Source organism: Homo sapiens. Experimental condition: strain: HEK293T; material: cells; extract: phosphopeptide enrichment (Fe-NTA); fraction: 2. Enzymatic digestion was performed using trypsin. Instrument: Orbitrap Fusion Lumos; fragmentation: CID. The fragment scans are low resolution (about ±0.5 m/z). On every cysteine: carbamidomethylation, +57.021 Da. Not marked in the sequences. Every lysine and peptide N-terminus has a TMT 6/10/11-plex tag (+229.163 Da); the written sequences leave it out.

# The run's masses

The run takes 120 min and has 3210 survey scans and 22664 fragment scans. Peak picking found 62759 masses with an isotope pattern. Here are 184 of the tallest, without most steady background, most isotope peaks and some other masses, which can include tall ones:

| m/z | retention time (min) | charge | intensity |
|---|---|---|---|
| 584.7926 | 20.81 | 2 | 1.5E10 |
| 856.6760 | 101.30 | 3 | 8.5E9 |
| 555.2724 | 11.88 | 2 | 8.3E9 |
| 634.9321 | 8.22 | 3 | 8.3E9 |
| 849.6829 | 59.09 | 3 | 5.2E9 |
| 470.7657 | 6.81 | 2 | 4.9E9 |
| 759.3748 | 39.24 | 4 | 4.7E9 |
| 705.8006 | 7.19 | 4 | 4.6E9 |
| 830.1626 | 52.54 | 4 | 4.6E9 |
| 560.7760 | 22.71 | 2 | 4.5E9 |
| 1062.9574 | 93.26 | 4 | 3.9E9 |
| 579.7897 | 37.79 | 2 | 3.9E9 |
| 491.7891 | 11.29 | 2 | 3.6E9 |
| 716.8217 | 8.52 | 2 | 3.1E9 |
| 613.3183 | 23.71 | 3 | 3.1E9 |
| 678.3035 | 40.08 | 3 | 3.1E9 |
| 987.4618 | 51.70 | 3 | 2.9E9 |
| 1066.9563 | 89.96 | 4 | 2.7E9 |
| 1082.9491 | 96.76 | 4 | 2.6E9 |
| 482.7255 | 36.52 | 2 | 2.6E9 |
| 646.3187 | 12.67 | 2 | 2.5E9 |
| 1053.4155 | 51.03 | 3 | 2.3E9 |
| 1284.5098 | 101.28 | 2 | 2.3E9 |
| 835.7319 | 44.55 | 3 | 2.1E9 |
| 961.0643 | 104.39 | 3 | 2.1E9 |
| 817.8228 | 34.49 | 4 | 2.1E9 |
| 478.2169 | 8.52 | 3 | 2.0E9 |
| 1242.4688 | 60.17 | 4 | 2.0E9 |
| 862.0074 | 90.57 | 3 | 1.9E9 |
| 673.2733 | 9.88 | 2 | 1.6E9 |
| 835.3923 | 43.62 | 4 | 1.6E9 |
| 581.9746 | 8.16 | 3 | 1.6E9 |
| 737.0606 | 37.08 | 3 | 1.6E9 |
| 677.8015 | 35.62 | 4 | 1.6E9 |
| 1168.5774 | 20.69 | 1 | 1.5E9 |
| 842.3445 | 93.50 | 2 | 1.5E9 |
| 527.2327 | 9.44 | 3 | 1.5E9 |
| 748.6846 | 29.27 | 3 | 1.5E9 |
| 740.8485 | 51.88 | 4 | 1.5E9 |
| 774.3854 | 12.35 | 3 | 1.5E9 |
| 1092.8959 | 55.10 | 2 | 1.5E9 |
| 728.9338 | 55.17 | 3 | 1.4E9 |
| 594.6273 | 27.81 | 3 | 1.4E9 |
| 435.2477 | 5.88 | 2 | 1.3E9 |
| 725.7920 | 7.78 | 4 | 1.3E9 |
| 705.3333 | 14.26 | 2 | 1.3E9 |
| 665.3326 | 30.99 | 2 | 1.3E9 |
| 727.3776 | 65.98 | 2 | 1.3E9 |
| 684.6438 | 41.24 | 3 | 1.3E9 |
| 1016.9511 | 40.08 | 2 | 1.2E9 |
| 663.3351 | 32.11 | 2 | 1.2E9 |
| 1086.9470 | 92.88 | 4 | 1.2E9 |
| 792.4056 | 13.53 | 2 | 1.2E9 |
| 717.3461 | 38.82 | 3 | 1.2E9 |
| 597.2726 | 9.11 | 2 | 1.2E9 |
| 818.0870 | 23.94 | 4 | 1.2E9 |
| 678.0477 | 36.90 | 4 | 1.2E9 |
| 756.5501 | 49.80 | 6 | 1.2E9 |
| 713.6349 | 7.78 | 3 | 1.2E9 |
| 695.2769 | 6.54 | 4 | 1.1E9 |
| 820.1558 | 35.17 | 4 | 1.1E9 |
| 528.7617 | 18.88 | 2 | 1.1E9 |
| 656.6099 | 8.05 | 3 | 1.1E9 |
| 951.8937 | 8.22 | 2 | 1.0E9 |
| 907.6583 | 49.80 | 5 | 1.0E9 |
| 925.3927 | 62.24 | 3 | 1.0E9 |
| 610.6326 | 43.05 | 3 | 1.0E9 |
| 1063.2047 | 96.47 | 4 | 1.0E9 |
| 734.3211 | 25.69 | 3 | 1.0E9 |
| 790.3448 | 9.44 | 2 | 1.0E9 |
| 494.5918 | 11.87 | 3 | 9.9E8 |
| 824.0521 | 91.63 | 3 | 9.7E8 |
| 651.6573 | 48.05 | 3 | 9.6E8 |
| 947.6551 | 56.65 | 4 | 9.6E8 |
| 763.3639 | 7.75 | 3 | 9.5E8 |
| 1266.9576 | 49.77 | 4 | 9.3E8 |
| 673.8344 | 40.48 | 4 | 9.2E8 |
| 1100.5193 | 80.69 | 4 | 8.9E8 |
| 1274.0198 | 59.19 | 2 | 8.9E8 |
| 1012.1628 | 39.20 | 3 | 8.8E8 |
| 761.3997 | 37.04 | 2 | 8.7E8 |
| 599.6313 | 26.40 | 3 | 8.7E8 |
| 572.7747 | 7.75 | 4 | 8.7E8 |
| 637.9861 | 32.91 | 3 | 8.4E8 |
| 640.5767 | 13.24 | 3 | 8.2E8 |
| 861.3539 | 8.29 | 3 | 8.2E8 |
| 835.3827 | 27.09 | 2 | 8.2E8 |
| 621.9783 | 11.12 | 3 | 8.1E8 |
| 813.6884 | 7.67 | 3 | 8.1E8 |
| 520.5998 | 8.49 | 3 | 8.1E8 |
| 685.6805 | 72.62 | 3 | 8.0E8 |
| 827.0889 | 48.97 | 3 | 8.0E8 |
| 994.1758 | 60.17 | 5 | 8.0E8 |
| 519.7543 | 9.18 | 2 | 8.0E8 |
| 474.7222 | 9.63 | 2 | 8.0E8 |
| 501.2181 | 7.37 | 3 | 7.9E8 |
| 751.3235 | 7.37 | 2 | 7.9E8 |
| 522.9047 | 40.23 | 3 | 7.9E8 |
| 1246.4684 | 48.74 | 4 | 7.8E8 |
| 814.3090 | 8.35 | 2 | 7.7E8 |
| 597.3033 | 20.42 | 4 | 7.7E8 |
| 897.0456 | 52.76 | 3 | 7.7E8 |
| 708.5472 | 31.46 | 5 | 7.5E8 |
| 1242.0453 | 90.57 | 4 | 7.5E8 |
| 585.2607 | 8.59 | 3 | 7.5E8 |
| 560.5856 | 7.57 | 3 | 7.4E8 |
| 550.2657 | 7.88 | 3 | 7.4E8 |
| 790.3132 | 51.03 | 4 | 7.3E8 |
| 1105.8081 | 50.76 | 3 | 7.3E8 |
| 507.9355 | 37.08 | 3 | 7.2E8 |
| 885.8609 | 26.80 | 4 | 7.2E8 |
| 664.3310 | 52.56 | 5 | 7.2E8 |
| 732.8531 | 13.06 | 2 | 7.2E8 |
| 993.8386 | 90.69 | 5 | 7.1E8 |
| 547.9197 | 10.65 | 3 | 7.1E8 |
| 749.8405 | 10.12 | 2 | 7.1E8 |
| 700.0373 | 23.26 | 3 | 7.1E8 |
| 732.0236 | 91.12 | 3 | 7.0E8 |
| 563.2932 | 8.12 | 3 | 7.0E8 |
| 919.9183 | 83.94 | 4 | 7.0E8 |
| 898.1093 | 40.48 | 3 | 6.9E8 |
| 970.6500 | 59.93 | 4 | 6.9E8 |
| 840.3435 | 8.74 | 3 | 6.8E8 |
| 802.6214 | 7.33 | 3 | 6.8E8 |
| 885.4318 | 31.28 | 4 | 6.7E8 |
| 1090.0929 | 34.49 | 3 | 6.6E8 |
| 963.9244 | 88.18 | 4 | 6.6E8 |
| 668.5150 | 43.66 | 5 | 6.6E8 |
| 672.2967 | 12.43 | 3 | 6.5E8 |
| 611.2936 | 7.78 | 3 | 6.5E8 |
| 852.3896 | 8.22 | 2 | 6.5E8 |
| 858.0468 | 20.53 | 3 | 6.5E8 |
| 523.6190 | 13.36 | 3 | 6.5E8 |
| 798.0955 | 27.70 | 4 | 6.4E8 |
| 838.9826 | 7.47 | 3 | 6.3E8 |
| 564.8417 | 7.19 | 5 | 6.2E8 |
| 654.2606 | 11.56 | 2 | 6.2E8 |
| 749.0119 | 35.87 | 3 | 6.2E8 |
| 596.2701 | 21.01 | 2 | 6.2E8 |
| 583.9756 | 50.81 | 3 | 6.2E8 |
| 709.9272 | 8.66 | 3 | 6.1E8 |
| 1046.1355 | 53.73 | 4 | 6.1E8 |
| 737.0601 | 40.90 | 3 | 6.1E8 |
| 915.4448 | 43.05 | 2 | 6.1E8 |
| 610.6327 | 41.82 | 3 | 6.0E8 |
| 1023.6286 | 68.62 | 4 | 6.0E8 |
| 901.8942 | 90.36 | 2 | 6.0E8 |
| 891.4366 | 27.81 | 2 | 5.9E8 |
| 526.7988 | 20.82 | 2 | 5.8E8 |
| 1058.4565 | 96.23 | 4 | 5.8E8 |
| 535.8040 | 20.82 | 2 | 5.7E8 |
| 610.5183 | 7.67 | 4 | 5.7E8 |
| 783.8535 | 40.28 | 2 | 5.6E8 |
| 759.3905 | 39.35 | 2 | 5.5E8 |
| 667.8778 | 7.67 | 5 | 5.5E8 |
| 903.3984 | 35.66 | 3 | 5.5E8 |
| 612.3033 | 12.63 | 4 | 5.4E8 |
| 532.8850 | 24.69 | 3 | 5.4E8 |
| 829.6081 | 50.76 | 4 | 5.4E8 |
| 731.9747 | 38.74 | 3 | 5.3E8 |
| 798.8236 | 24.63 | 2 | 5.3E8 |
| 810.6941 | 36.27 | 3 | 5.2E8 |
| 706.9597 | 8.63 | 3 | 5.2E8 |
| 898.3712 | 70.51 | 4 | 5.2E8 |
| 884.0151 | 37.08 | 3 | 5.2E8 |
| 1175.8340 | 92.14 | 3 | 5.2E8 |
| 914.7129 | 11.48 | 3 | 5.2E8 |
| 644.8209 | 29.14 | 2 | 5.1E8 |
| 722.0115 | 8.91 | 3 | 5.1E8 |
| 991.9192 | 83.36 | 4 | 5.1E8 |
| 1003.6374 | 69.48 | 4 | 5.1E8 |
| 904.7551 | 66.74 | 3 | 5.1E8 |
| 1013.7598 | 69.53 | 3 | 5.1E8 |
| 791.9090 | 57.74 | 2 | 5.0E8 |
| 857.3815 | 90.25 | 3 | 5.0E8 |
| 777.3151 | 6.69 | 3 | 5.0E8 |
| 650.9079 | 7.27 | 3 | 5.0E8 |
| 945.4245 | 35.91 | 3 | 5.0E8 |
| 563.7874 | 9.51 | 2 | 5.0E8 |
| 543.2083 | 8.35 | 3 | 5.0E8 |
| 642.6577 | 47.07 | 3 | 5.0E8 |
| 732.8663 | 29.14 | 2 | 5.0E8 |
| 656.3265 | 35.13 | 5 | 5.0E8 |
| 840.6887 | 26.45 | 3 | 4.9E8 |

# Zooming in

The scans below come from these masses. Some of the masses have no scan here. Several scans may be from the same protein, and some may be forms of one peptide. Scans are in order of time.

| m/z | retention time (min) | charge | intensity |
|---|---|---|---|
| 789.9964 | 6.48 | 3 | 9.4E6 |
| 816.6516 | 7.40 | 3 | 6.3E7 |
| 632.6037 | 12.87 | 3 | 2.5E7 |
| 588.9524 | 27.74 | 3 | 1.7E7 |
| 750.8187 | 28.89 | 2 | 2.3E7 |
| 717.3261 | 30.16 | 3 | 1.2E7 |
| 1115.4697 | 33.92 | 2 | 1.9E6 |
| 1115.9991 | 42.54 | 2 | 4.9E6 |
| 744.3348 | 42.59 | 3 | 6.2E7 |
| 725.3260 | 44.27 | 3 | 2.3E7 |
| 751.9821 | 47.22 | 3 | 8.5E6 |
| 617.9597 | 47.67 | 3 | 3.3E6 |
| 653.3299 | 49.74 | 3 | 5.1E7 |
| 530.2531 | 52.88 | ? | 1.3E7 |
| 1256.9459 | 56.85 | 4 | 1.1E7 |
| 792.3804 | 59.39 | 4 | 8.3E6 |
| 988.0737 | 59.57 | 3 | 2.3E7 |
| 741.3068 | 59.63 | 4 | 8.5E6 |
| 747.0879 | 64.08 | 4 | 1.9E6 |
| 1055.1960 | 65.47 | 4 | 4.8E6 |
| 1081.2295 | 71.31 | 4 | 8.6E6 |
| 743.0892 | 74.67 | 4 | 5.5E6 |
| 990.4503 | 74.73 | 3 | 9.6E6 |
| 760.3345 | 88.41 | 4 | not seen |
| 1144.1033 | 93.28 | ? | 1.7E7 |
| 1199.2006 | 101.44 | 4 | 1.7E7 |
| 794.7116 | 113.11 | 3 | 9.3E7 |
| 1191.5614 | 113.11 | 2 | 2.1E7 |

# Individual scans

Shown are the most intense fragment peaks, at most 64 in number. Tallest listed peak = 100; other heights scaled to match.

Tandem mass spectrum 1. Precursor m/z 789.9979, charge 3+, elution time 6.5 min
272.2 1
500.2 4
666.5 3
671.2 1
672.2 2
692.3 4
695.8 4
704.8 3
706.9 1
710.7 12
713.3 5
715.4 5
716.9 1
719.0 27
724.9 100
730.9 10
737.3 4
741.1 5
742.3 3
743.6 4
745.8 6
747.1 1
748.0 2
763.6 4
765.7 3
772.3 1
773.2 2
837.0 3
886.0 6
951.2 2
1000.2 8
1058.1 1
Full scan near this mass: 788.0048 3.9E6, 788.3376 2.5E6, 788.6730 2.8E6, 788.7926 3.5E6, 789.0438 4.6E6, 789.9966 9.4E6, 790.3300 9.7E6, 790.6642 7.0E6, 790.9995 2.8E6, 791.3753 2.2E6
Explained peaks:
1000.2	b14-H3PO4++
886.0	y13++
715.4	y10++
500.2	b3-H3PO4+
837.0	y13-H3PO4++
666.5	y10-H3PO4++
272.2	y2+
Possible identities:
1. NSS(+79.97)PEDRYEEQERS(+79.97)PR: 70%
2. NS(+79.97)SPEDRYEEQERS(+79.97)PR: 15%

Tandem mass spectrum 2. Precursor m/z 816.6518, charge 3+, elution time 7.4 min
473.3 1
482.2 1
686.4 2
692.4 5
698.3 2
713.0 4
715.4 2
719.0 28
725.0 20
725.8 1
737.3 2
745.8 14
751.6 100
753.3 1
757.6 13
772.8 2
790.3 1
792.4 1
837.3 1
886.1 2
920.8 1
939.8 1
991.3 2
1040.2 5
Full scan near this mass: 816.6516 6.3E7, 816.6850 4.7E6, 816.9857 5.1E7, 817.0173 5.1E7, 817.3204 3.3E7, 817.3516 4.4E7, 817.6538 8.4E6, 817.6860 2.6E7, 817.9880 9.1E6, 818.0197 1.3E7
Explained peaks:
1040.2	b14-H3PO4++
886.1	y13++
715.4	y10++
Possible identities:
1. NS(+79.97)S(+79.97)PEDRYEEQERS(+79.97)PR: 80%

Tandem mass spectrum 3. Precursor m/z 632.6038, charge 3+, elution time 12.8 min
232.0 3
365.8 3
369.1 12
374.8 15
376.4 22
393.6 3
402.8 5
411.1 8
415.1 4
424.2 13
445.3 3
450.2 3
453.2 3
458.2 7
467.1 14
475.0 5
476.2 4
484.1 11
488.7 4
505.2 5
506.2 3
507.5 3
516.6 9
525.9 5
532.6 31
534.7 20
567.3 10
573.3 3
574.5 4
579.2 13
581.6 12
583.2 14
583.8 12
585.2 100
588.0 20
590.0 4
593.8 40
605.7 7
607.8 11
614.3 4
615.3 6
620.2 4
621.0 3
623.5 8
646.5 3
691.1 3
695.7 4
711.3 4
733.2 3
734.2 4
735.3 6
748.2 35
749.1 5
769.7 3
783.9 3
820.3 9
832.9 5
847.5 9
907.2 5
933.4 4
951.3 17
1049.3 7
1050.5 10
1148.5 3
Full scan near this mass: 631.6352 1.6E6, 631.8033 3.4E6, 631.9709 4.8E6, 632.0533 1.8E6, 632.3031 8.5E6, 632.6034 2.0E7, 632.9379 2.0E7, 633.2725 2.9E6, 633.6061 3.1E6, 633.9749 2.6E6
Explained peaks:
585.2	y5+
748.2	y6+
532.6	y9++
951.3	b7-H3PO4+
374.8	y6++
467.1	y4-NH3+
424.2	y7++
369.1	y3+
484.1	y4+
1050.5	b8-H3PO4+
567.3	y5-H2O+
847.5	y7+
1049.3	b7+
735.3	b5-H3PO4+
749.1	y6+ isotope
832.9	b12++
620.2	b4-H3PO4+
590.0	y10++
488.7	y8++
783.9	b12-H3PO4++
232.0	y2+
1148.5	b8+
450.2	b2+
Possible identities:
1. GYTS(+79.97)DSEVYTDHGR: 55%
2. GYT(+79.97)SDSEVYTDHGR: 30%
3. GYTSDS(+79.97)EVYTDHGR: 10%

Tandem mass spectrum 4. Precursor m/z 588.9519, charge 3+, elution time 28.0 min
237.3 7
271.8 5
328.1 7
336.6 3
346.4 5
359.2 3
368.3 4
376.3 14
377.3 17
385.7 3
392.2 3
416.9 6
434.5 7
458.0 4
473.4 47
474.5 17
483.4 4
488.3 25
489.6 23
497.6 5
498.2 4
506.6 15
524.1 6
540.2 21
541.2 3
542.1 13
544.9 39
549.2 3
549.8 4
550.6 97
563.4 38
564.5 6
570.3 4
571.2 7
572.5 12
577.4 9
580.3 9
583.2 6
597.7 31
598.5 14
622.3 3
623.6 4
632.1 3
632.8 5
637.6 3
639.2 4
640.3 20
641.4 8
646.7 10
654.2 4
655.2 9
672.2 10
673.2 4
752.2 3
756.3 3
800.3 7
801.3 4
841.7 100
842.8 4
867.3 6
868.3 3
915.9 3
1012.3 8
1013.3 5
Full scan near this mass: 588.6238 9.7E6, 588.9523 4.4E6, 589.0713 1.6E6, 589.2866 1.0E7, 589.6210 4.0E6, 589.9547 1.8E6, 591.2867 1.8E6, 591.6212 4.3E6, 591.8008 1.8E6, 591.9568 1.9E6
Explained peaks:
563.4	y6++
640.3	b3+
377.3	b4++
506.6	y5++
542.1	b3-H3PO4+
646.7	b7-H3PO4++
641.4	b3+ isotope
328.1	b4-H3PO4++
271.8	b3-H3PO4++
622.3	b3-H2O+
Possible identities:
1. RS(+79.97)SLVT(+79.97)KIY(+79.97): 50%
2. RSS(+79.97)LVT(+79.97)KIY(+79.97): 15%

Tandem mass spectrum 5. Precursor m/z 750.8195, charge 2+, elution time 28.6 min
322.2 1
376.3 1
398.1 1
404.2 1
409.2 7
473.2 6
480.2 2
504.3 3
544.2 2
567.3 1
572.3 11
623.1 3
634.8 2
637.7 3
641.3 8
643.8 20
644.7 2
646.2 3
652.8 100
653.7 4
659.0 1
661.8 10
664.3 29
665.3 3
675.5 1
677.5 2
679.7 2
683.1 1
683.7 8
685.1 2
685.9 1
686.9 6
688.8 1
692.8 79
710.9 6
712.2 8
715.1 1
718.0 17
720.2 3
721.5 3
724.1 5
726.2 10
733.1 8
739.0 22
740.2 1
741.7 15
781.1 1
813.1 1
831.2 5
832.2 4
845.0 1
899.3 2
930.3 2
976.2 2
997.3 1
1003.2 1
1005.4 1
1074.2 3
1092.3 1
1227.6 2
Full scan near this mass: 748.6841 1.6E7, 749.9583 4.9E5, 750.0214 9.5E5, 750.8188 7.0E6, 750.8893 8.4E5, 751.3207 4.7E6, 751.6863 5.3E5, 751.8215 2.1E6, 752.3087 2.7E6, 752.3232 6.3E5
Explained peaks:
664.3	y6+
741.7	prec-H2O++
572.3	b4-H3PO4+
733.1	y7-H3PO4+
409.2	y3+
473.2	b3-H3PO4+
831.2	y7+
646.2	y6-H2O+
1074.2	b8-H2O+
665.3	y6+ isotope
480.2	y4+
930.3	y8+
Possible identities:
1. SSS(+79.97)VS(+79.97)PSASFR: 85%
2. S(+79.97)SSVS(+79.97)PSASFR: 10%
3. SS(+79.97)SVS(+79.97)PSASFR: 5%

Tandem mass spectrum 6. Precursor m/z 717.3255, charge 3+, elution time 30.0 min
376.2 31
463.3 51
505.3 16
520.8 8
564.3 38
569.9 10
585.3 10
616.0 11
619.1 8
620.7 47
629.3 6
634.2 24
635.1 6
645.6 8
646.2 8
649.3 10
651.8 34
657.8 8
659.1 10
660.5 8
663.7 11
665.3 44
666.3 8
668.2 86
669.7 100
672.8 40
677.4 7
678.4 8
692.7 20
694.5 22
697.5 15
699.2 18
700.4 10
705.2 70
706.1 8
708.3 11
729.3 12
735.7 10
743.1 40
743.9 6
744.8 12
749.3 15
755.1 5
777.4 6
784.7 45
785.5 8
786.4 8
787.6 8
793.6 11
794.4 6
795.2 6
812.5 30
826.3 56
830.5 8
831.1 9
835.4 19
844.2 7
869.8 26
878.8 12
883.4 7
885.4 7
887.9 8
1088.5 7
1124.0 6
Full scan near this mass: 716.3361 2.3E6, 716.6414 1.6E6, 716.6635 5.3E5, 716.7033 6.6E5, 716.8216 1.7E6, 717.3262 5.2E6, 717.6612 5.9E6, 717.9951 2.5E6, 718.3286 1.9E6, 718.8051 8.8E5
Explained peaks:
669.7	b10++
705.2	y10++
463.3	y2+
620.7	b10-H3PO4++
665.3	y4+
743.1	b11++
564.3	y3+
376.2	y1+
812.5	y5+
634.2	b9++
694.5	b11-H3PO4++
835.4	b13-H2O++
749.3	y12-H3PO4++
878.8	b14-H2O++
744.8	b12-H3PO4++
793.6	b12++
569.9	b8++
585.3	b9-H3PO4++
666.3	y4+ isotope
520.8	b8-H3PO4++
887.9	b14++
883.4	y6+
844.2	b13++
Possible identities:
1. THSDAS(+79.97)DDEAFTTSK: 55%
2. THS(+79.97)DASDDEAFTTSK: 35%
3. T(+79.97)HSDASDDEAFTTSK: 10%

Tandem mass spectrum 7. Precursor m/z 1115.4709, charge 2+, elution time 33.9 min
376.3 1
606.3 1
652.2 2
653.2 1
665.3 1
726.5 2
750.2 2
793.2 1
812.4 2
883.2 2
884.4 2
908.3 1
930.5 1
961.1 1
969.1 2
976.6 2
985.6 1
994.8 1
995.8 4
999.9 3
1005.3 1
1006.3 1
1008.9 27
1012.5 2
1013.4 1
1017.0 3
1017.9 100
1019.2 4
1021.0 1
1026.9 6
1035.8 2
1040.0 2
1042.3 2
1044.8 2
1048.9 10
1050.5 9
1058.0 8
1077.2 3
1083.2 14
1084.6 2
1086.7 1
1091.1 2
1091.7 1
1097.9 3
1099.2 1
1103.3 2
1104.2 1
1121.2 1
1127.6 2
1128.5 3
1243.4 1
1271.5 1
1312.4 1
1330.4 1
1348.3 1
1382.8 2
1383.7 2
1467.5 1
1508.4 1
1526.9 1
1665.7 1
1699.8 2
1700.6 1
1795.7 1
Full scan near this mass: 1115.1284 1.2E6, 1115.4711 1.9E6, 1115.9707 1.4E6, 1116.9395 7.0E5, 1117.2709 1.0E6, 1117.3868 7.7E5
Explained peaks:
1012.5	y7+
1127.6	y8+
750.2	b4+
652.2	b4-H3PO4+
1005.3	b7-H3PO4+
1013.4	y7+ isotope
1467.5	b11-H3PO4+
Possible identities:
1. THS(+79.97)DAS(+79.97)DDEAFTTSK: 45%
2. T(+79.97)HSDAS(+79.97)DDEAFTTSK: 40%

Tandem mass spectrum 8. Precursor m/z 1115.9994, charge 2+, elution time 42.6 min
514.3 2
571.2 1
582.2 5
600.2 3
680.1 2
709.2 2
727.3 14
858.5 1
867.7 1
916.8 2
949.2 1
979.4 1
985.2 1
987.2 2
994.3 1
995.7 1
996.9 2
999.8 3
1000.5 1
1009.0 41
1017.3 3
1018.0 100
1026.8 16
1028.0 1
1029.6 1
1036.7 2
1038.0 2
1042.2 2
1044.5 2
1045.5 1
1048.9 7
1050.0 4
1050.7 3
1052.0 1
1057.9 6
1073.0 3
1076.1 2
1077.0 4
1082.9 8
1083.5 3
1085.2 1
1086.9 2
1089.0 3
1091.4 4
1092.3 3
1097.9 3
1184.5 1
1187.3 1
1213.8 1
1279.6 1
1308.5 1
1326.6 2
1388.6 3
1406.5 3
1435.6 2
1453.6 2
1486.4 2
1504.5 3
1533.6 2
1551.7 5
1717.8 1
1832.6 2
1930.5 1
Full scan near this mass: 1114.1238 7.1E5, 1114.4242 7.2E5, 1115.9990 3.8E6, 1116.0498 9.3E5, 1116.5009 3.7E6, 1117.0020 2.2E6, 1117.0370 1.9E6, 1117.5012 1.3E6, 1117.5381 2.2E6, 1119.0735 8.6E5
Explained peaks:
1026.8	y9+
727.3	y6+
1551.7	y14+
582.2	b4-H3PO4+
1406.5	b12-H3PO4+
1504.5	b12+
709.2	y6-H2O+
916.8	y17-H3PO4++
1453.6	y14-H3PO4+
949.2	b7-H3PO4+
1028.0	y9+ isotope
Possible identities:
1. APS(+79.97)DSS(+79.97)LGTPSDGRPELR: 20%
2. APS(+79.97)DS(+79.97)SLGTPSDGRPELR: 20%
3. APS(+79.97)DSSLGT(+79.97)PSDGRPELR: 20%
4. APSDS(+79.97)S(+79.97)LGTPSDGRPELR: 5%

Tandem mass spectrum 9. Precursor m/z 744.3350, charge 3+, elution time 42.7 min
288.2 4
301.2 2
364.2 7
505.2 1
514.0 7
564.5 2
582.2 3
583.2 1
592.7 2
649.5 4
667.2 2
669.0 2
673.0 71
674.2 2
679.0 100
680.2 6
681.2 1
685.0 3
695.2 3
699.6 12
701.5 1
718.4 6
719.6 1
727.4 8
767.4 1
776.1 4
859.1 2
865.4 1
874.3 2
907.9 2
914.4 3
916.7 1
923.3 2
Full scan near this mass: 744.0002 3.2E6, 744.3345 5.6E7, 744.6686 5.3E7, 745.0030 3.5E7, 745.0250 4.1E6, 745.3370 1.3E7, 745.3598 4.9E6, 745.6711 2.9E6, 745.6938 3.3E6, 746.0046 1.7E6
Explained peaks:
514.0	y9++
364.2	y6++
649.5	y12++
288.2	y2+
582.2	b4-H3PO4+
695.2	b11++
592.7	y11++
301.2	b1+
859.1	b15-H3PO4++
583.2	b4-H3PO4+ isotope
Possible identities:
1. APS(+79.97)DSS(+79.97)LGTPSDGRPELR: 70%
2. APSDS(+79.97)S(+79.97)LGTPSDGRPELR: 10%
3. APS(+79.97)DS(+79.97)SLGTPSDGRPELR: 10%

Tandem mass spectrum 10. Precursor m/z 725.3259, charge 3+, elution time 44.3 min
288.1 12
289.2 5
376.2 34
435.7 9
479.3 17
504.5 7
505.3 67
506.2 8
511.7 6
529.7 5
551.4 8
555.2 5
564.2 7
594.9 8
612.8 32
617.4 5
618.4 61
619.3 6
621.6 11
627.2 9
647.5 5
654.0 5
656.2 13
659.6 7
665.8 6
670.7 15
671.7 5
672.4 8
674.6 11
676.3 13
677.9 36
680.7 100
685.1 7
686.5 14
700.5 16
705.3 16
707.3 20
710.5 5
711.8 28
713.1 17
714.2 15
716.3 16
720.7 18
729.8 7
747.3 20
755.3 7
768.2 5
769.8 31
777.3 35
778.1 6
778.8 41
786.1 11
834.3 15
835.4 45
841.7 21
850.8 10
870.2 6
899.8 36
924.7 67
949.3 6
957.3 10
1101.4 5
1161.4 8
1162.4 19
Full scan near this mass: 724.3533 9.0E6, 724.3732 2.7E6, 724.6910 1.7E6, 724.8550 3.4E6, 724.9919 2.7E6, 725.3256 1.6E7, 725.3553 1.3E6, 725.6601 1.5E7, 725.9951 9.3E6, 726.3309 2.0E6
Explained peaks:
505.3	y2+
618.4	y3+
835.4	b12++
778.8	b11++
899.8	b13++
376.2	y1+
769.8	b11-H2O++
747.3	y4+
479.3	b6++
705.3	b10-H2O++
670.7	b9++
621.6	b9-H3PO4++
957.3	b6+
850.8	b13-H3PO4++
435.7	b5++
506.2	y2+ isotope
564.2	b8-H3PO4++
729.8	b11-H3PO4++
755.3	b4+
619.3	y3+ isotope
529.7	b7++
710.5	y10++
Possible identities:
1. SHWDDSTS(+79.97)DSELEK: 90%
2. SHWDDST(+79.97)SDSELEK: 10%

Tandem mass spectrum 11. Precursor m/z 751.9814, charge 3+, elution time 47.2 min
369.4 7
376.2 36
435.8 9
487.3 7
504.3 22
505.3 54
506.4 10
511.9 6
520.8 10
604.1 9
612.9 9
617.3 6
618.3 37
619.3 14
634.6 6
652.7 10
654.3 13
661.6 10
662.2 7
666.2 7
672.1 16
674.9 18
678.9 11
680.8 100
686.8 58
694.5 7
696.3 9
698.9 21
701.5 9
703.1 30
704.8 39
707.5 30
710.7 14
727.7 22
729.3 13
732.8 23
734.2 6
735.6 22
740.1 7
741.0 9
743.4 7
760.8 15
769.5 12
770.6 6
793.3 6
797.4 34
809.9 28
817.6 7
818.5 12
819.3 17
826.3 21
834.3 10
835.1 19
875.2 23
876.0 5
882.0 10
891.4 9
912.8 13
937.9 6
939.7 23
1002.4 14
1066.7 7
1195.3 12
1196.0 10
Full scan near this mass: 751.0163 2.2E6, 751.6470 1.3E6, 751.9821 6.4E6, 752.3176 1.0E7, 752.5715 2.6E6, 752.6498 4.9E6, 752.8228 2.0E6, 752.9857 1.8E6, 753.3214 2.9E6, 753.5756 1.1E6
Relative to scan 10, the neutral mass is about 79.97 Da heavier. Shared peaks include that scan's b5++, y1+, y2+ and y3+. Shifted by that mass, divided by the ion's charge: that scan's b9++ to 710.7, b12++ to 875.2.
Explained peaks:
505.3	y2+
618.3	y3+
376.2	y1+
809.9	b11-H2O++
875.2	b12++
826.3	b12-H3PO4++
619.3	y3+ isotope
710.7	b9++
834.3	y5+
520.8	b7-H3PO4++
506.4	y2+ isotope
604.1	b8-H3PO4++
435.8	b5++
662.2	b9-H3PO4++
487.3	y2-H2O+
Possible identities:
1. SHWDDS(+79.97)TS(+79.97)DSELEK: 55%
2. SHWDDST(+79.97)S(+79.97)DSELEK: 30%
3. SHWDDS(+79.97)T(+79.97)SDSELEK: 10%

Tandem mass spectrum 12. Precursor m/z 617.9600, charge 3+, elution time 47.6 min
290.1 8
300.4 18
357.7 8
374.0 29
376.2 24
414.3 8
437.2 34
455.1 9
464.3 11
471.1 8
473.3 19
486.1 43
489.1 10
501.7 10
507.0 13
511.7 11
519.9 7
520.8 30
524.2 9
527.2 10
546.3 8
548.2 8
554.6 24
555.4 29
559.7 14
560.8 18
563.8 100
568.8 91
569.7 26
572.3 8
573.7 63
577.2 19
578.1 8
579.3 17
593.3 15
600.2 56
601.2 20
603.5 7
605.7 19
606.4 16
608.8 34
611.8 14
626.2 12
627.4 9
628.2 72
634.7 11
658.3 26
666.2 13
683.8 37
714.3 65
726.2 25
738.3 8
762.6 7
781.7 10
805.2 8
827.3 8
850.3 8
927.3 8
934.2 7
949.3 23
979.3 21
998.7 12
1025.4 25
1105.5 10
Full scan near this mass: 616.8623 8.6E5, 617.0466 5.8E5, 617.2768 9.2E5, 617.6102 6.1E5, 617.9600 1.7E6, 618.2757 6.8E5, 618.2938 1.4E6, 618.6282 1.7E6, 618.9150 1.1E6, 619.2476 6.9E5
Explained peaks:
563.8	y10++
628.2	b4-H3PO4+
714.3	y6+
600.2	y5+
486.1	y4+
683.8	b10++
520.8	b8-H3PO4++
726.2	b4+
1025.4	b7+
601.2	y5+ isotope
560.8	b8-H2O++
634.7	b10-H3PO4++
464.3	b7-H3PO4++
781.7	b12++
414.3	y7++
290.1	y2+
827.3	y7+
357.7	y6++
Possible identities:
1. TES(+79.97)VPSDINNPVDR: 65%
2. T(+79.97)ESVPSDINNPVDR: 30%

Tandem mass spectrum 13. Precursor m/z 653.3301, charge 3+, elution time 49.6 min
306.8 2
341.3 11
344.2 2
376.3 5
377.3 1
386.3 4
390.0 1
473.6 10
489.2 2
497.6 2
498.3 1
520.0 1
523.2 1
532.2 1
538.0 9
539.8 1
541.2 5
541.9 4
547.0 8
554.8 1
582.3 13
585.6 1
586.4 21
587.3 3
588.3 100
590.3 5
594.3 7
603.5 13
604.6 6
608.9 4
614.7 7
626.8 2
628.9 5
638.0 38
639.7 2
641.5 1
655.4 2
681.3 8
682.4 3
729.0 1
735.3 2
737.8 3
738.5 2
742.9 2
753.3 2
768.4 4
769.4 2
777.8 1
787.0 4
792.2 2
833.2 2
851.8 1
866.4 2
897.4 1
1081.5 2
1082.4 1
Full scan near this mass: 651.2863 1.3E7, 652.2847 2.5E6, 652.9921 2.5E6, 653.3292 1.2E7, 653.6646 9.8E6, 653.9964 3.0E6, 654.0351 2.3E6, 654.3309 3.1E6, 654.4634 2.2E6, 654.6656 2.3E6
Explained peaks:
638.0	b9-H3PO4++
586.4	y3+
603.5	b8++
341.3	b4-H3PO4++
473.6	b6-H2O++
538.0	b7-H2O++
547.0	b7++
681.3	b4-H3PO4+
590.3	y8++
541.2	y8-H3PO4++
376.3	y1+
787.0	y11++
386.3	b1+
768.4	y5-H3PO4+
587.3	y3+ isotope
682.4	b4-H3PO4+ isotope
737.8	y11-H3PO4++
306.8	b3++
866.4	y5+
769.4	y5-H3PO4+ isotope
753.3	y4+
377.3	y1+ isotope
Possible identities:
1. RPES(+79.97)PSEIS(+79.97)PIK: 99%

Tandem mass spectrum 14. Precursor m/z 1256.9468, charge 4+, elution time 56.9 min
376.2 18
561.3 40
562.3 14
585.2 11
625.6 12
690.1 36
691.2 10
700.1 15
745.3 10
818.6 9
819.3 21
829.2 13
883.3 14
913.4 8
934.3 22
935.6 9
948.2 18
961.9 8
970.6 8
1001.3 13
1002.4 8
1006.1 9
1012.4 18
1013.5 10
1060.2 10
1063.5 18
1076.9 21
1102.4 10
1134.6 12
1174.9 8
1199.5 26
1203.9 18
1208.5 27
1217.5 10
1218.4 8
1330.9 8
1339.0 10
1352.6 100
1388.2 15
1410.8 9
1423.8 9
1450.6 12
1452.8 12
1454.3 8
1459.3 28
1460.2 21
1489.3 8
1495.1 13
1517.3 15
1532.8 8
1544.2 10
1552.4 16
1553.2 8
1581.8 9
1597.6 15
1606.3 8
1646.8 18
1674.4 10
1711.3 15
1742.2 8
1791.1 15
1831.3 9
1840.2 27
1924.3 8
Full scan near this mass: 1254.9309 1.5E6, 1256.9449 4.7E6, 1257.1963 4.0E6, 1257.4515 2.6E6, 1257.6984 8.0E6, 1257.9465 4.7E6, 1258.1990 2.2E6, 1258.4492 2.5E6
Explained peaks:
561.3	y3+
690.1	y4+
1459.3	y22++
934.3	y6+
819.3	y5+
1076.9	y16++
376.2	y1+
1012.4	y15++
1063.5	y7+
1552.4	y24++
1517.3	b24-H3PO4++
700.1	b4+
1388.2	b22-H3PO4++
562.3	y3+ isotope
883.3	y13++
1001.3	b7+
829.2	b5+
1452.8	b23-H3PO4++
1134.6	y17++
585.2	b3+
1102.4	b8+
691.2	y4+ isotope
1217.5	b9+
818.6	y12++
1002.4	b7+ isotope
1330.9	b21-H3PO4++
961.9	b14++
1218.4	b9+ isotope
970.6	b15-H3PO4++
Possible identities:
1. EILDEGDTDS(+79.97)NT(+79.97)DQDAGS(+79.97)S(+79.97)EEDEEEEEEEGEEDEEGQK: 80%
2. EILDEGDT(+79.97)DS(+79.97)NTDQDAGS(+79.97)S(+79.97)EEDEEEEEEEGEEDEEGQK: 10%

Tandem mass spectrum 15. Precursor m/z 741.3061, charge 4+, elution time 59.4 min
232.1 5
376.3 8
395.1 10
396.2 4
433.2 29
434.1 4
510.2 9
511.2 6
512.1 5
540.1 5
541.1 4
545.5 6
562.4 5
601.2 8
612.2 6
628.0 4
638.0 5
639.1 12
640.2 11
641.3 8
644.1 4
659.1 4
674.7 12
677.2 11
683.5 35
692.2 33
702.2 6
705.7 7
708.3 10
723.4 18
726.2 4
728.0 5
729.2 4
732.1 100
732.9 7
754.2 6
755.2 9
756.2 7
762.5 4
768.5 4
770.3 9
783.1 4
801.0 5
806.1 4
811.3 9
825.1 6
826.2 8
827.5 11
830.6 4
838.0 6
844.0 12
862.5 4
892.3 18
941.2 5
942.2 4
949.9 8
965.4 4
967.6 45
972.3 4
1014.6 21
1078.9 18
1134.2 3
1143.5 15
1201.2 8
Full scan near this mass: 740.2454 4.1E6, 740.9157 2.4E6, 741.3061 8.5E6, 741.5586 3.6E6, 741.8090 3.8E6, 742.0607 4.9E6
Explained peaks:
692.2	y16-H3PO4+++
433.2	y2+
1014.6	b15++
1078.9	b16++
892.3	b13++
1143.5	b17++
677.2	y4+
770.3	b11++
949.9	b14++
376.3	y1+
1201.2	b18++
562.4	y3+
434.1	y2+ isotope
830.6	b6-H3PO4+
965.4	b15-H3PO4++
Possible identities:
1. LPALS(+79.97)HS(+79.97)EGEEDEDEEEDEGK: 99%

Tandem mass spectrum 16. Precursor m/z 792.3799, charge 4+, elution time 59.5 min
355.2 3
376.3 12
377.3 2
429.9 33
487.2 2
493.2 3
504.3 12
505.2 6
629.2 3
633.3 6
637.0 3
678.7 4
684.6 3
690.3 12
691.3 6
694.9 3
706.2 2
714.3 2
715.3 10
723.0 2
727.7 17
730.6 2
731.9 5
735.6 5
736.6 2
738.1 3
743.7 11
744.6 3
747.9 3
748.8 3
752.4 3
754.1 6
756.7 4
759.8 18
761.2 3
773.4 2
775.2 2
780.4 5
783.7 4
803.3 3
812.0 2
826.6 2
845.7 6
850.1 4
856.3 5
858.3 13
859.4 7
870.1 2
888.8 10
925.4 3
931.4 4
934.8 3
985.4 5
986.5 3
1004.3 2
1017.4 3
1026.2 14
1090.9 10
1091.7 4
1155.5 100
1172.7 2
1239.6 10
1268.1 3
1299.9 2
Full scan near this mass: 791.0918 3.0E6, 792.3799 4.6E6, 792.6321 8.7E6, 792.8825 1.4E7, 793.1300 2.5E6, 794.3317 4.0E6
Explained peaks:
1155.5	b17++
429.9	y6++
1026.2	b15++
858.3	y6+
504.3	y2+
376.3	y1+
690.3	y4+
715.3	b10++
1090.9	b16++
888.8	b13-H2O++ or b13-NH3++
859.4	y6+ isotope
633.3	y3+
691.3	y4+ isotope
985.4	b7+
986.5	b7+ isotope
629.2	b4+
377.3	y1+ isotope
Possible identities:
1. GQDVVQEWQETS(+79.97)PTREEPAGEQK: 80%
2. GQDVVQEWQET(+79.97)SPTREEPAGEQK: 10%

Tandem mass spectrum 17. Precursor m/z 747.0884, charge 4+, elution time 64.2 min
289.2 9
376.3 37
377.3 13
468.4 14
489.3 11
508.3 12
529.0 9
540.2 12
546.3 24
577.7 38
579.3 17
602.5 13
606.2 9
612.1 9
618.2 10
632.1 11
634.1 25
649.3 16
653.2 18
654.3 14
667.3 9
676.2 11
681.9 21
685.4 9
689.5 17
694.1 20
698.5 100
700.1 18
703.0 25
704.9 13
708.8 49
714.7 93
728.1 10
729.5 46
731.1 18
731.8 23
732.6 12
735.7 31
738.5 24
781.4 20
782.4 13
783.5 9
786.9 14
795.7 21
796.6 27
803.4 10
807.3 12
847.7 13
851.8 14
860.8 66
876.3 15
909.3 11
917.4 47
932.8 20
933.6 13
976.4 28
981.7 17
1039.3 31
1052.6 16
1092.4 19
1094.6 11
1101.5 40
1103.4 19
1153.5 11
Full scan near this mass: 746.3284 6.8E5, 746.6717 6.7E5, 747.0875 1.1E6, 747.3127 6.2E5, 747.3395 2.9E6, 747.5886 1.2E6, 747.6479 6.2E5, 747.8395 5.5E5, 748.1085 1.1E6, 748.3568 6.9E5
Explained peaks:
698.5	b9++
860.8	y14++
917.4	y15++
1039.3	y17++
735.7	y18+++
731.8	y12++
795.7	y13++
781.4	b4+
1092.4	b15++
1103.4	y18++
653.2	b3+
981.7	y16++
649.3	y5+
468.4	y4+
602.5	y10++
540.2	b2+
909.3	b5+
1153.5	b7+
803.4	y7+
667.3	y11++
Possible identities:
1. M(+15.99)YLQQDELEEEEDERGPT(+79.97)PPVR: 99%

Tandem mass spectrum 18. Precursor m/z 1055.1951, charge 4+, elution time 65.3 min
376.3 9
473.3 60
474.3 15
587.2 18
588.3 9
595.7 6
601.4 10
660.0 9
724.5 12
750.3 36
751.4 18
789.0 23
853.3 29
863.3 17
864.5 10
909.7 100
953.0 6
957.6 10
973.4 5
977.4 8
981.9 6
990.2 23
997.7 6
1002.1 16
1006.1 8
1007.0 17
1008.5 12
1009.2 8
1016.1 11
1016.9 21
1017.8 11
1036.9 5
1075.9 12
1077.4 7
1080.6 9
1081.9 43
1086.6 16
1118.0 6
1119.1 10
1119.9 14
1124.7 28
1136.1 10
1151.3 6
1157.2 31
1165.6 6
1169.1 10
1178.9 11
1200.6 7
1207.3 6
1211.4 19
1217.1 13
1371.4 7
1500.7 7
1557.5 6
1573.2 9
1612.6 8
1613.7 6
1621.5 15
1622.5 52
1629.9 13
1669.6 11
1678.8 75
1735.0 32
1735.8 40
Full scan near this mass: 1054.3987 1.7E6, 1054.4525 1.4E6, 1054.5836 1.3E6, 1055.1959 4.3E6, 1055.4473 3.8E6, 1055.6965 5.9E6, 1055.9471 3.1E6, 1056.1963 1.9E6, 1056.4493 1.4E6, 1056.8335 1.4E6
Explained peaks:
909.7	b13++
473.3	y2+
750.3	y4+
1735.0	b26++
1157.2	y16++
853.3	b12++
789.0	b11++
587.2	y3+
751.4	y4+ isotope
863.3	y5+
1621.5	b24++
474.3	y2+ isotope
724.5	b10++
1008.5	b15-H2O++
1669.6	b25-NH3++ or b25-H2O++
376.3	y1+
660.0	b9++
588.3	y3+ isotope
1612.6	b24-H2O++
1371.4	b20++
953.0	b14++
1165.6	b17++
1557.5	b23++
Possible identities:
1. TGEEREEEEEEQISES(+79.97)ES(+79.97)EDEENEIIYNPK: 55%
2. TGEEREEEEEEQIS(+79.97)ESES(+79.97)EDEENEIIYNPK: 30%
3. TGEEREEEEEEQIS(+79.97)ES(+79.97)ESEDEENEIIYNPK: 10%

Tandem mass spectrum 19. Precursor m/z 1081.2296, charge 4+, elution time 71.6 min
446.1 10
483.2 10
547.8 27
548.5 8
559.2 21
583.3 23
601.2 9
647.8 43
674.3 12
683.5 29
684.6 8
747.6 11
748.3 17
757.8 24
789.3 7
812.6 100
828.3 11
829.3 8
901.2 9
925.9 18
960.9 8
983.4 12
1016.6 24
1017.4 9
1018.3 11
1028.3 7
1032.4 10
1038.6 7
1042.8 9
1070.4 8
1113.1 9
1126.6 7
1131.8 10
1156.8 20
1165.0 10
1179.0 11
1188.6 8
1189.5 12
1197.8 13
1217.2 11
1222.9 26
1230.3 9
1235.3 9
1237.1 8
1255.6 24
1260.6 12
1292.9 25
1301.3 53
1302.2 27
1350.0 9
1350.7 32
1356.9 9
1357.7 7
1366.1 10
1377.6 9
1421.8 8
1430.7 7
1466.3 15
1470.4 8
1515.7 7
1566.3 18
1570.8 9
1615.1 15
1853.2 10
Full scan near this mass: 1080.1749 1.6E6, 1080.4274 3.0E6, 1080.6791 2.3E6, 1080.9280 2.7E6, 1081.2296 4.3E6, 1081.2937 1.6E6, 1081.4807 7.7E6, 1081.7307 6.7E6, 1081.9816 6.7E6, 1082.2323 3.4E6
Explained peaks:
812.6	b13++
1301.3	y21++ or y22-H3PO4++
647.8	b10++
683.5	b11++
547.8	b8++
583.3	b9++
559.2	y5+
1615.1	y27++
674.3	y6+
828.3	b6+
1217.2	b29+++
483.2	b7++
446.1	y4+
1350.0	y22++
1237.1	y20++
960.9	b16++
789.3	y7+
Possible identities:
1. ADVLEAHEAEAEEPEAGKS(+79.97)EAEDDEDEVDDLPSSR: 99%

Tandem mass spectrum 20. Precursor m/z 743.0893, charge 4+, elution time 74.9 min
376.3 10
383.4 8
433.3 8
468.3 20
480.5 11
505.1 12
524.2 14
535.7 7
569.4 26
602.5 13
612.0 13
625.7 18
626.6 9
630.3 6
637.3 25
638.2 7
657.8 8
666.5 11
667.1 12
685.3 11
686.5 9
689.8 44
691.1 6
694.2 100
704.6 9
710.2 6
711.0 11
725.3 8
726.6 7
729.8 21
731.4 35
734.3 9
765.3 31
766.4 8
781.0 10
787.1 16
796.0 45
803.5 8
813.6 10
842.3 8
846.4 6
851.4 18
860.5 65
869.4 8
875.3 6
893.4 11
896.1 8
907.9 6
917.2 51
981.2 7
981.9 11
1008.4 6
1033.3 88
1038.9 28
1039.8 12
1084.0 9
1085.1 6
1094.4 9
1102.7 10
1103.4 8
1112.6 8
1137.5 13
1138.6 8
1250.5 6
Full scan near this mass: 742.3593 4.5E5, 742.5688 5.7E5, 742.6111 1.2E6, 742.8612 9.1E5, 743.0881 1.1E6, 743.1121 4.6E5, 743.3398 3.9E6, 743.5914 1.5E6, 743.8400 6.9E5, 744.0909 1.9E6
Against scan 17, this peptide measures about 16.00 Da lighter. Recurring here: scan 17's y10++, y11++, y12++, y13++, y14++, y15++, y16++ and y17++. Moved by the same mass: that scan's b2+ to 524.2, b3+ to 637.3, b4+ to 765.3, b5+ to 893.4, b7+ to 1137.5.
Explained peaks:
860.5	y14++
917.2	y15++
796.0	y13++
731.4	y12++
765.3	b4+
1038.9	y17++
637.3	b3+
468.3	y4+
851.4	y14-H2O++
524.2	b2+
602.5	y10++
1137.5	b7+
667.1	y11++
981.9	y16++
893.4	b5+
1084.0	b15++
1138.6	b7+ isotope
766.4	b4+ isotope
803.5	y7+
1112.6	b16++
657.8	y11-H2O++
638.2	b3+ isotope
907.9	y15-H2O++
1008.4	b6+
1250.5	b8+
Possible identities:
1. MYLQQDELEEEEDERGPT(+79.97)PPVR: 99%

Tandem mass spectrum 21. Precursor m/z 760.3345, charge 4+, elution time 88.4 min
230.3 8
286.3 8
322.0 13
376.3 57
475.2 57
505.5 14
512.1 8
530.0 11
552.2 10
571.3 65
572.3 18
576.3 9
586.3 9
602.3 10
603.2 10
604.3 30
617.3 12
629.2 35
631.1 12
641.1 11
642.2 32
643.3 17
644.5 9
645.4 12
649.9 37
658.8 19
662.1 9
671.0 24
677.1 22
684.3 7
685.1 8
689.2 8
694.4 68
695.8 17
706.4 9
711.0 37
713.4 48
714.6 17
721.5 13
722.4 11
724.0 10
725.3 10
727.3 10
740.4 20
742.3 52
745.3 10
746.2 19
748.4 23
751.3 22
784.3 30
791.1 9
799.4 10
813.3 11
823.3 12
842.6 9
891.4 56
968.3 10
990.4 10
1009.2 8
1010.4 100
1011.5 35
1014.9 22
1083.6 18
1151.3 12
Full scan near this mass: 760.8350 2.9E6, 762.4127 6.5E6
Explained peaks:
1010.4	b7+
571.3	y5+
713.4	y7+
1011.5	b7+ isotope
642.2	y6+
784.3	b5+
1014.9	y18++
643.3	y6+ isotope
990.4	b16-H3PO4++
286.3	y5++
Possible identities:
1. NLDPDPEPPS(+79.97)PDS(+79.97)PTETFAAPAEVR: 60%
2. NLDPDPEPPSPDS(+79.97)PT(+79.97)ETFAAPAEVR: 10%
3. NLDPDPEPPSPDS(+79.97)PTET(+79.97)FAAPAEVR: 5%
4. NLDPDPEPPS(+79.97)PDSPT(+79.97)ETFAAPAEVR: 5%

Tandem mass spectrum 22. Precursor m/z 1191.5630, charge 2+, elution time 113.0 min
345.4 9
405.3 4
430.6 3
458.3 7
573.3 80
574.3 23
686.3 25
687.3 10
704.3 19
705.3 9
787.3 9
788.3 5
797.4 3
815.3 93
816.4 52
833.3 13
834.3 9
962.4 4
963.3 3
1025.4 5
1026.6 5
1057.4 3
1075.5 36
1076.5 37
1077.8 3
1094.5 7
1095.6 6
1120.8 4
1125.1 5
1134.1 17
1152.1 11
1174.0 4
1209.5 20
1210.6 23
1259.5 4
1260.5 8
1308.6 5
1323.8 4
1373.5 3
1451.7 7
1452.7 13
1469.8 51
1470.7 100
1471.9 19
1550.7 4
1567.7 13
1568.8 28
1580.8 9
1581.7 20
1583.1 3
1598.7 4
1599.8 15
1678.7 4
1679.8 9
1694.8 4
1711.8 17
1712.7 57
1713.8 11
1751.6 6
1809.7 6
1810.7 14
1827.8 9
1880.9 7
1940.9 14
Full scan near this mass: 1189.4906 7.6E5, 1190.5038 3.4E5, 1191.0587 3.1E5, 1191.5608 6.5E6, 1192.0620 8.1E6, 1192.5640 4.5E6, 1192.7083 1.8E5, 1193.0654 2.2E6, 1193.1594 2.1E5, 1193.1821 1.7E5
Explained peaks:
1470.7	y12+
815.3	b5+
573.3	b3+
816.4	b5+ isotope
1469.8	y13-H3PO4+
1075.5	y9+
686.3	b4+
574.3	b3+ isotope
1209.5	b9-H3PO4+
704.3	y6+
1471.9	y12+ isotope
1711.8	y15-H3PO4+
833.3	y7+
1567.7	y13+
687.3	b4+ isotope
787.3	a5+
1580.8	b12-H3PO4+
834.3	y7+ isotope
705.3	y6+ isotope
1451.7	b11-H3PO4+
1094.5	b8-H3PO4+
458.3	b2+
1809.7	y15+
1025.4	b7+
1598.7	y14-H3PO4+
1259.5	y11-H3PO4+
1550.7	y13-NH3+
962.4	y8+
405.3	y3+
1057.4	y9-H2O+
797.4	b5-H2O+
Possible identities:
1. DLDLEPLS(+79.97)DLEEGLEETR: 99%

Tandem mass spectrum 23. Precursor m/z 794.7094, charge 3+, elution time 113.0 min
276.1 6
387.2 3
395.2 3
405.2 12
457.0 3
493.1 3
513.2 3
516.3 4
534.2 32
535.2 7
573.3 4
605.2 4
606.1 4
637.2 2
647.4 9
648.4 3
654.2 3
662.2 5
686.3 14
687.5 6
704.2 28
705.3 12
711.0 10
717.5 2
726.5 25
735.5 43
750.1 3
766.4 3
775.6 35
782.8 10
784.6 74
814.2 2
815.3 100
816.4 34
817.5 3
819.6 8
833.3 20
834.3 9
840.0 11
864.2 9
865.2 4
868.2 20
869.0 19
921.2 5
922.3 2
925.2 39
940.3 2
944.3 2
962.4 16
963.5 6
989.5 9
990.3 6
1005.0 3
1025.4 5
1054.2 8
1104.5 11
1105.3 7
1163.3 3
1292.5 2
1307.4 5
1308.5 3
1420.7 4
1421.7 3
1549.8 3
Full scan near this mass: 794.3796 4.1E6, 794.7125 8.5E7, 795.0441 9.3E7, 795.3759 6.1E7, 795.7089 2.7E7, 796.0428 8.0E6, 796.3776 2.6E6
Same neutral mass as scan 22, in a different charge state and at about the same time. Recurring here: scan 22's b3+, b5+, b7+, y3+, y6+, y7+ and y8+.
Explained peaks:
815.3	b5+
784.6	y13++
735.5	y13-H3PO4++ or y12++
925.2	b14++
775.6	b11++
816.4	b5+ isotope
534.2	y4+
704.2	y6+
726.5	b11-H3PO4++
833.3	y7+
868.2	b13++
962.4	y8+
686.3	b4+ or y6-H2O+
705.3	y6+ isotope
405.2	y3+
840.0	b12++ or y14-H2O++
1104.5	b17++
711.0	b10++
647.4	y5+
989.5	b15++
834.3	y7+ isotope
1054.2	b16++
819.6	b13-H3PO4++
535.2	y4+ isotope
276.1	y2+
963.5	y8+ isotope
1307.4	b9+
1025.4	b7+
516.3	y4-H2O+
573.3	b3+
605.2	b9-H3PO4++
1420.7	b10+
766.4	b11-H2O++
1421.7	b10+ isotope
1308.5	b9+ isotope
1005.0	b16-H3PO4++
648.4	y5+ isotope
654.2	b9++
387.2	y3-H2O+
1549.8	b11+
944.3	y8-H2O+
940.3	b15-H3PO4++
Possible identities:
1. DLDLEPLS(+79.97)DLEEGLEETR: 99%

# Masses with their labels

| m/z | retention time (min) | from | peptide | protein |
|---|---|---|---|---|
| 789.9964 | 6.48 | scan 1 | NSS(+79.97)PEDRYEEQERS(+79.97)PR (site uncertain) | CWC22 |
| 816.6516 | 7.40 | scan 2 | NS(+79.97)S(+79.97)PEDRYEEQERS(+79.97)PR (uncertain) | CWC22, if the peptide is right |
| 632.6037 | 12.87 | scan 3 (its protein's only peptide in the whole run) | GYTS(+79.97)DSEVYTDHGR (site uncertain) | GBF1 (rests on one peptide) |
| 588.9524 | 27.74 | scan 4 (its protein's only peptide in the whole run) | RS(+79.97)SLVT(+79.97)KIY(+79.97) (uncertain) | INSL6, if the peptide is right (rests on one peptide) |
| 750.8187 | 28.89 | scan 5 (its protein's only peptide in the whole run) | SSS(+79.97)VS(+79.97)PSASFR (site uncertain) | TLE4 (rests on one peptide) |
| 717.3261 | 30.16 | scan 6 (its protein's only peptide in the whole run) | THSDAS(+79.97)DDEAFTTSK (site uncertain) | ARHGAP5 (rests on one peptide) |
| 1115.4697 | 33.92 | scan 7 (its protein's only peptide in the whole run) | THS(+79.97)DAS(+79.97)DDEAFTTSK (site uncertain) | ARHGAP5 (rests on one peptide) |
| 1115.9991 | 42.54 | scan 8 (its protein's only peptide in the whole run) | APS(+79.97)DSS(+79.97)LGTPSDGRPELR (only a guess) | TRIP10, if the peptide is right (rests on one peptide) |
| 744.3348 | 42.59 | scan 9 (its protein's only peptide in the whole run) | APS(+79.97)DSS(+79.97)LGTPSDGRPELR (site uncertain) | TRIP10 (rests on one peptide) |
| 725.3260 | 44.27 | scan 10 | SHWDDSTS(+79.97)DSELEK (site uncertain) | MAP1A |
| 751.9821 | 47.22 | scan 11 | SHWDDS(+79.97)TS(+79.97)DSELEK (site uncertain) | MAP1A |
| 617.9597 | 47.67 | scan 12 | TES(+79.97)VPSDINNPVDR (site uncertain) | KSR1 |
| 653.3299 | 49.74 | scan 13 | RPES(+79.97)PSEIS(+79.97)PIK | WAPL |
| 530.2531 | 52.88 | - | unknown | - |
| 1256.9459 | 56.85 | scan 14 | EILDEGDTDS(+79.97)NT(+79.97)DQDAGS(+79.97)S(+79.97)EEDEEEEEEEGEEDEEGQK (site uncertain) | CWC22 |
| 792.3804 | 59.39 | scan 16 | GQDVVQEWQETS(+79.97)PTREEPAGEQK (site uncertain) | MAP1A |
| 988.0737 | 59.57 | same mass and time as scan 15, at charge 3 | LPALS(+79.97)HS(+79.97)EGEEDEDEEEDEGK | BRPF1 |
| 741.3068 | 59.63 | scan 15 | LPALS(+79.97)HS(+79.97)EGEEDEDEEEDEGK | BRPF1 |
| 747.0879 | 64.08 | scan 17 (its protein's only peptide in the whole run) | M(+15.99)YLQQDELEEEEDERGPT(+79.97)PPVR | ROBO1 (rests on one peptide) |
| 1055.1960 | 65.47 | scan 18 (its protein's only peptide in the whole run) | TGEEREEEEEEQISES(+79.97)ES(+79.97)EDEENEIIYNPK (site uncertain) | SF3A3 (rests on one peptide) |
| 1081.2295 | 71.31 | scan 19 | ADVLEAHEAEAEEPEAGKS(+79.97)EAEDDEDEVDDLPSSR | KSR1 |
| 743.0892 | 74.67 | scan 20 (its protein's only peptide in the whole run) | MYLQQDELEEEEDERGPT(+79.97)PPVR | ROBO1 (rests on one peptide) |
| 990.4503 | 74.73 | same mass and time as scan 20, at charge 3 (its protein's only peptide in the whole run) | MYLQQDELEEEEDERGPT(+79.97)PPVR | ROBO1 (rests on one peptide) |
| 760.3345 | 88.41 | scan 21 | NLDPDPEPPS(+79.97)PDS(+79.97)PTETFAAPAEVR (site uncertain) | SPINDOC |
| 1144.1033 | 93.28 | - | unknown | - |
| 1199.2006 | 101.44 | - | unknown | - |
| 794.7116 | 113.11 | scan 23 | DLDLEPLS(+79.97)DLEEGLEETR | KDM5A |
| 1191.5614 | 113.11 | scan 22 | DLDLEPLS(+79.97)DLEEGLEETR | KDM5A |

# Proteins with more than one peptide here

- Scans 1 and 14: 2 peptides of Pre-mRNA-splicing factor CWC22 homolog (CWC22, Q9HCG8). These scans cover residues 26-41 and 404-441 of its 908 residues. Scan 2 may belong here too.
- Scans 10, 11 and 16: 2 peptides of Microtubule-associated protein 1A (MAP1A, P78559). These scans cover residues 1643-1665 and 2099-2112 of its 2803 residues.
- Scans 12 and 19: 2 peptides of Kinase suppressor of Ras 1 (KSR1, Q8IVT5). These scans cover residues 404-417 and 551-585 of its 923 residues.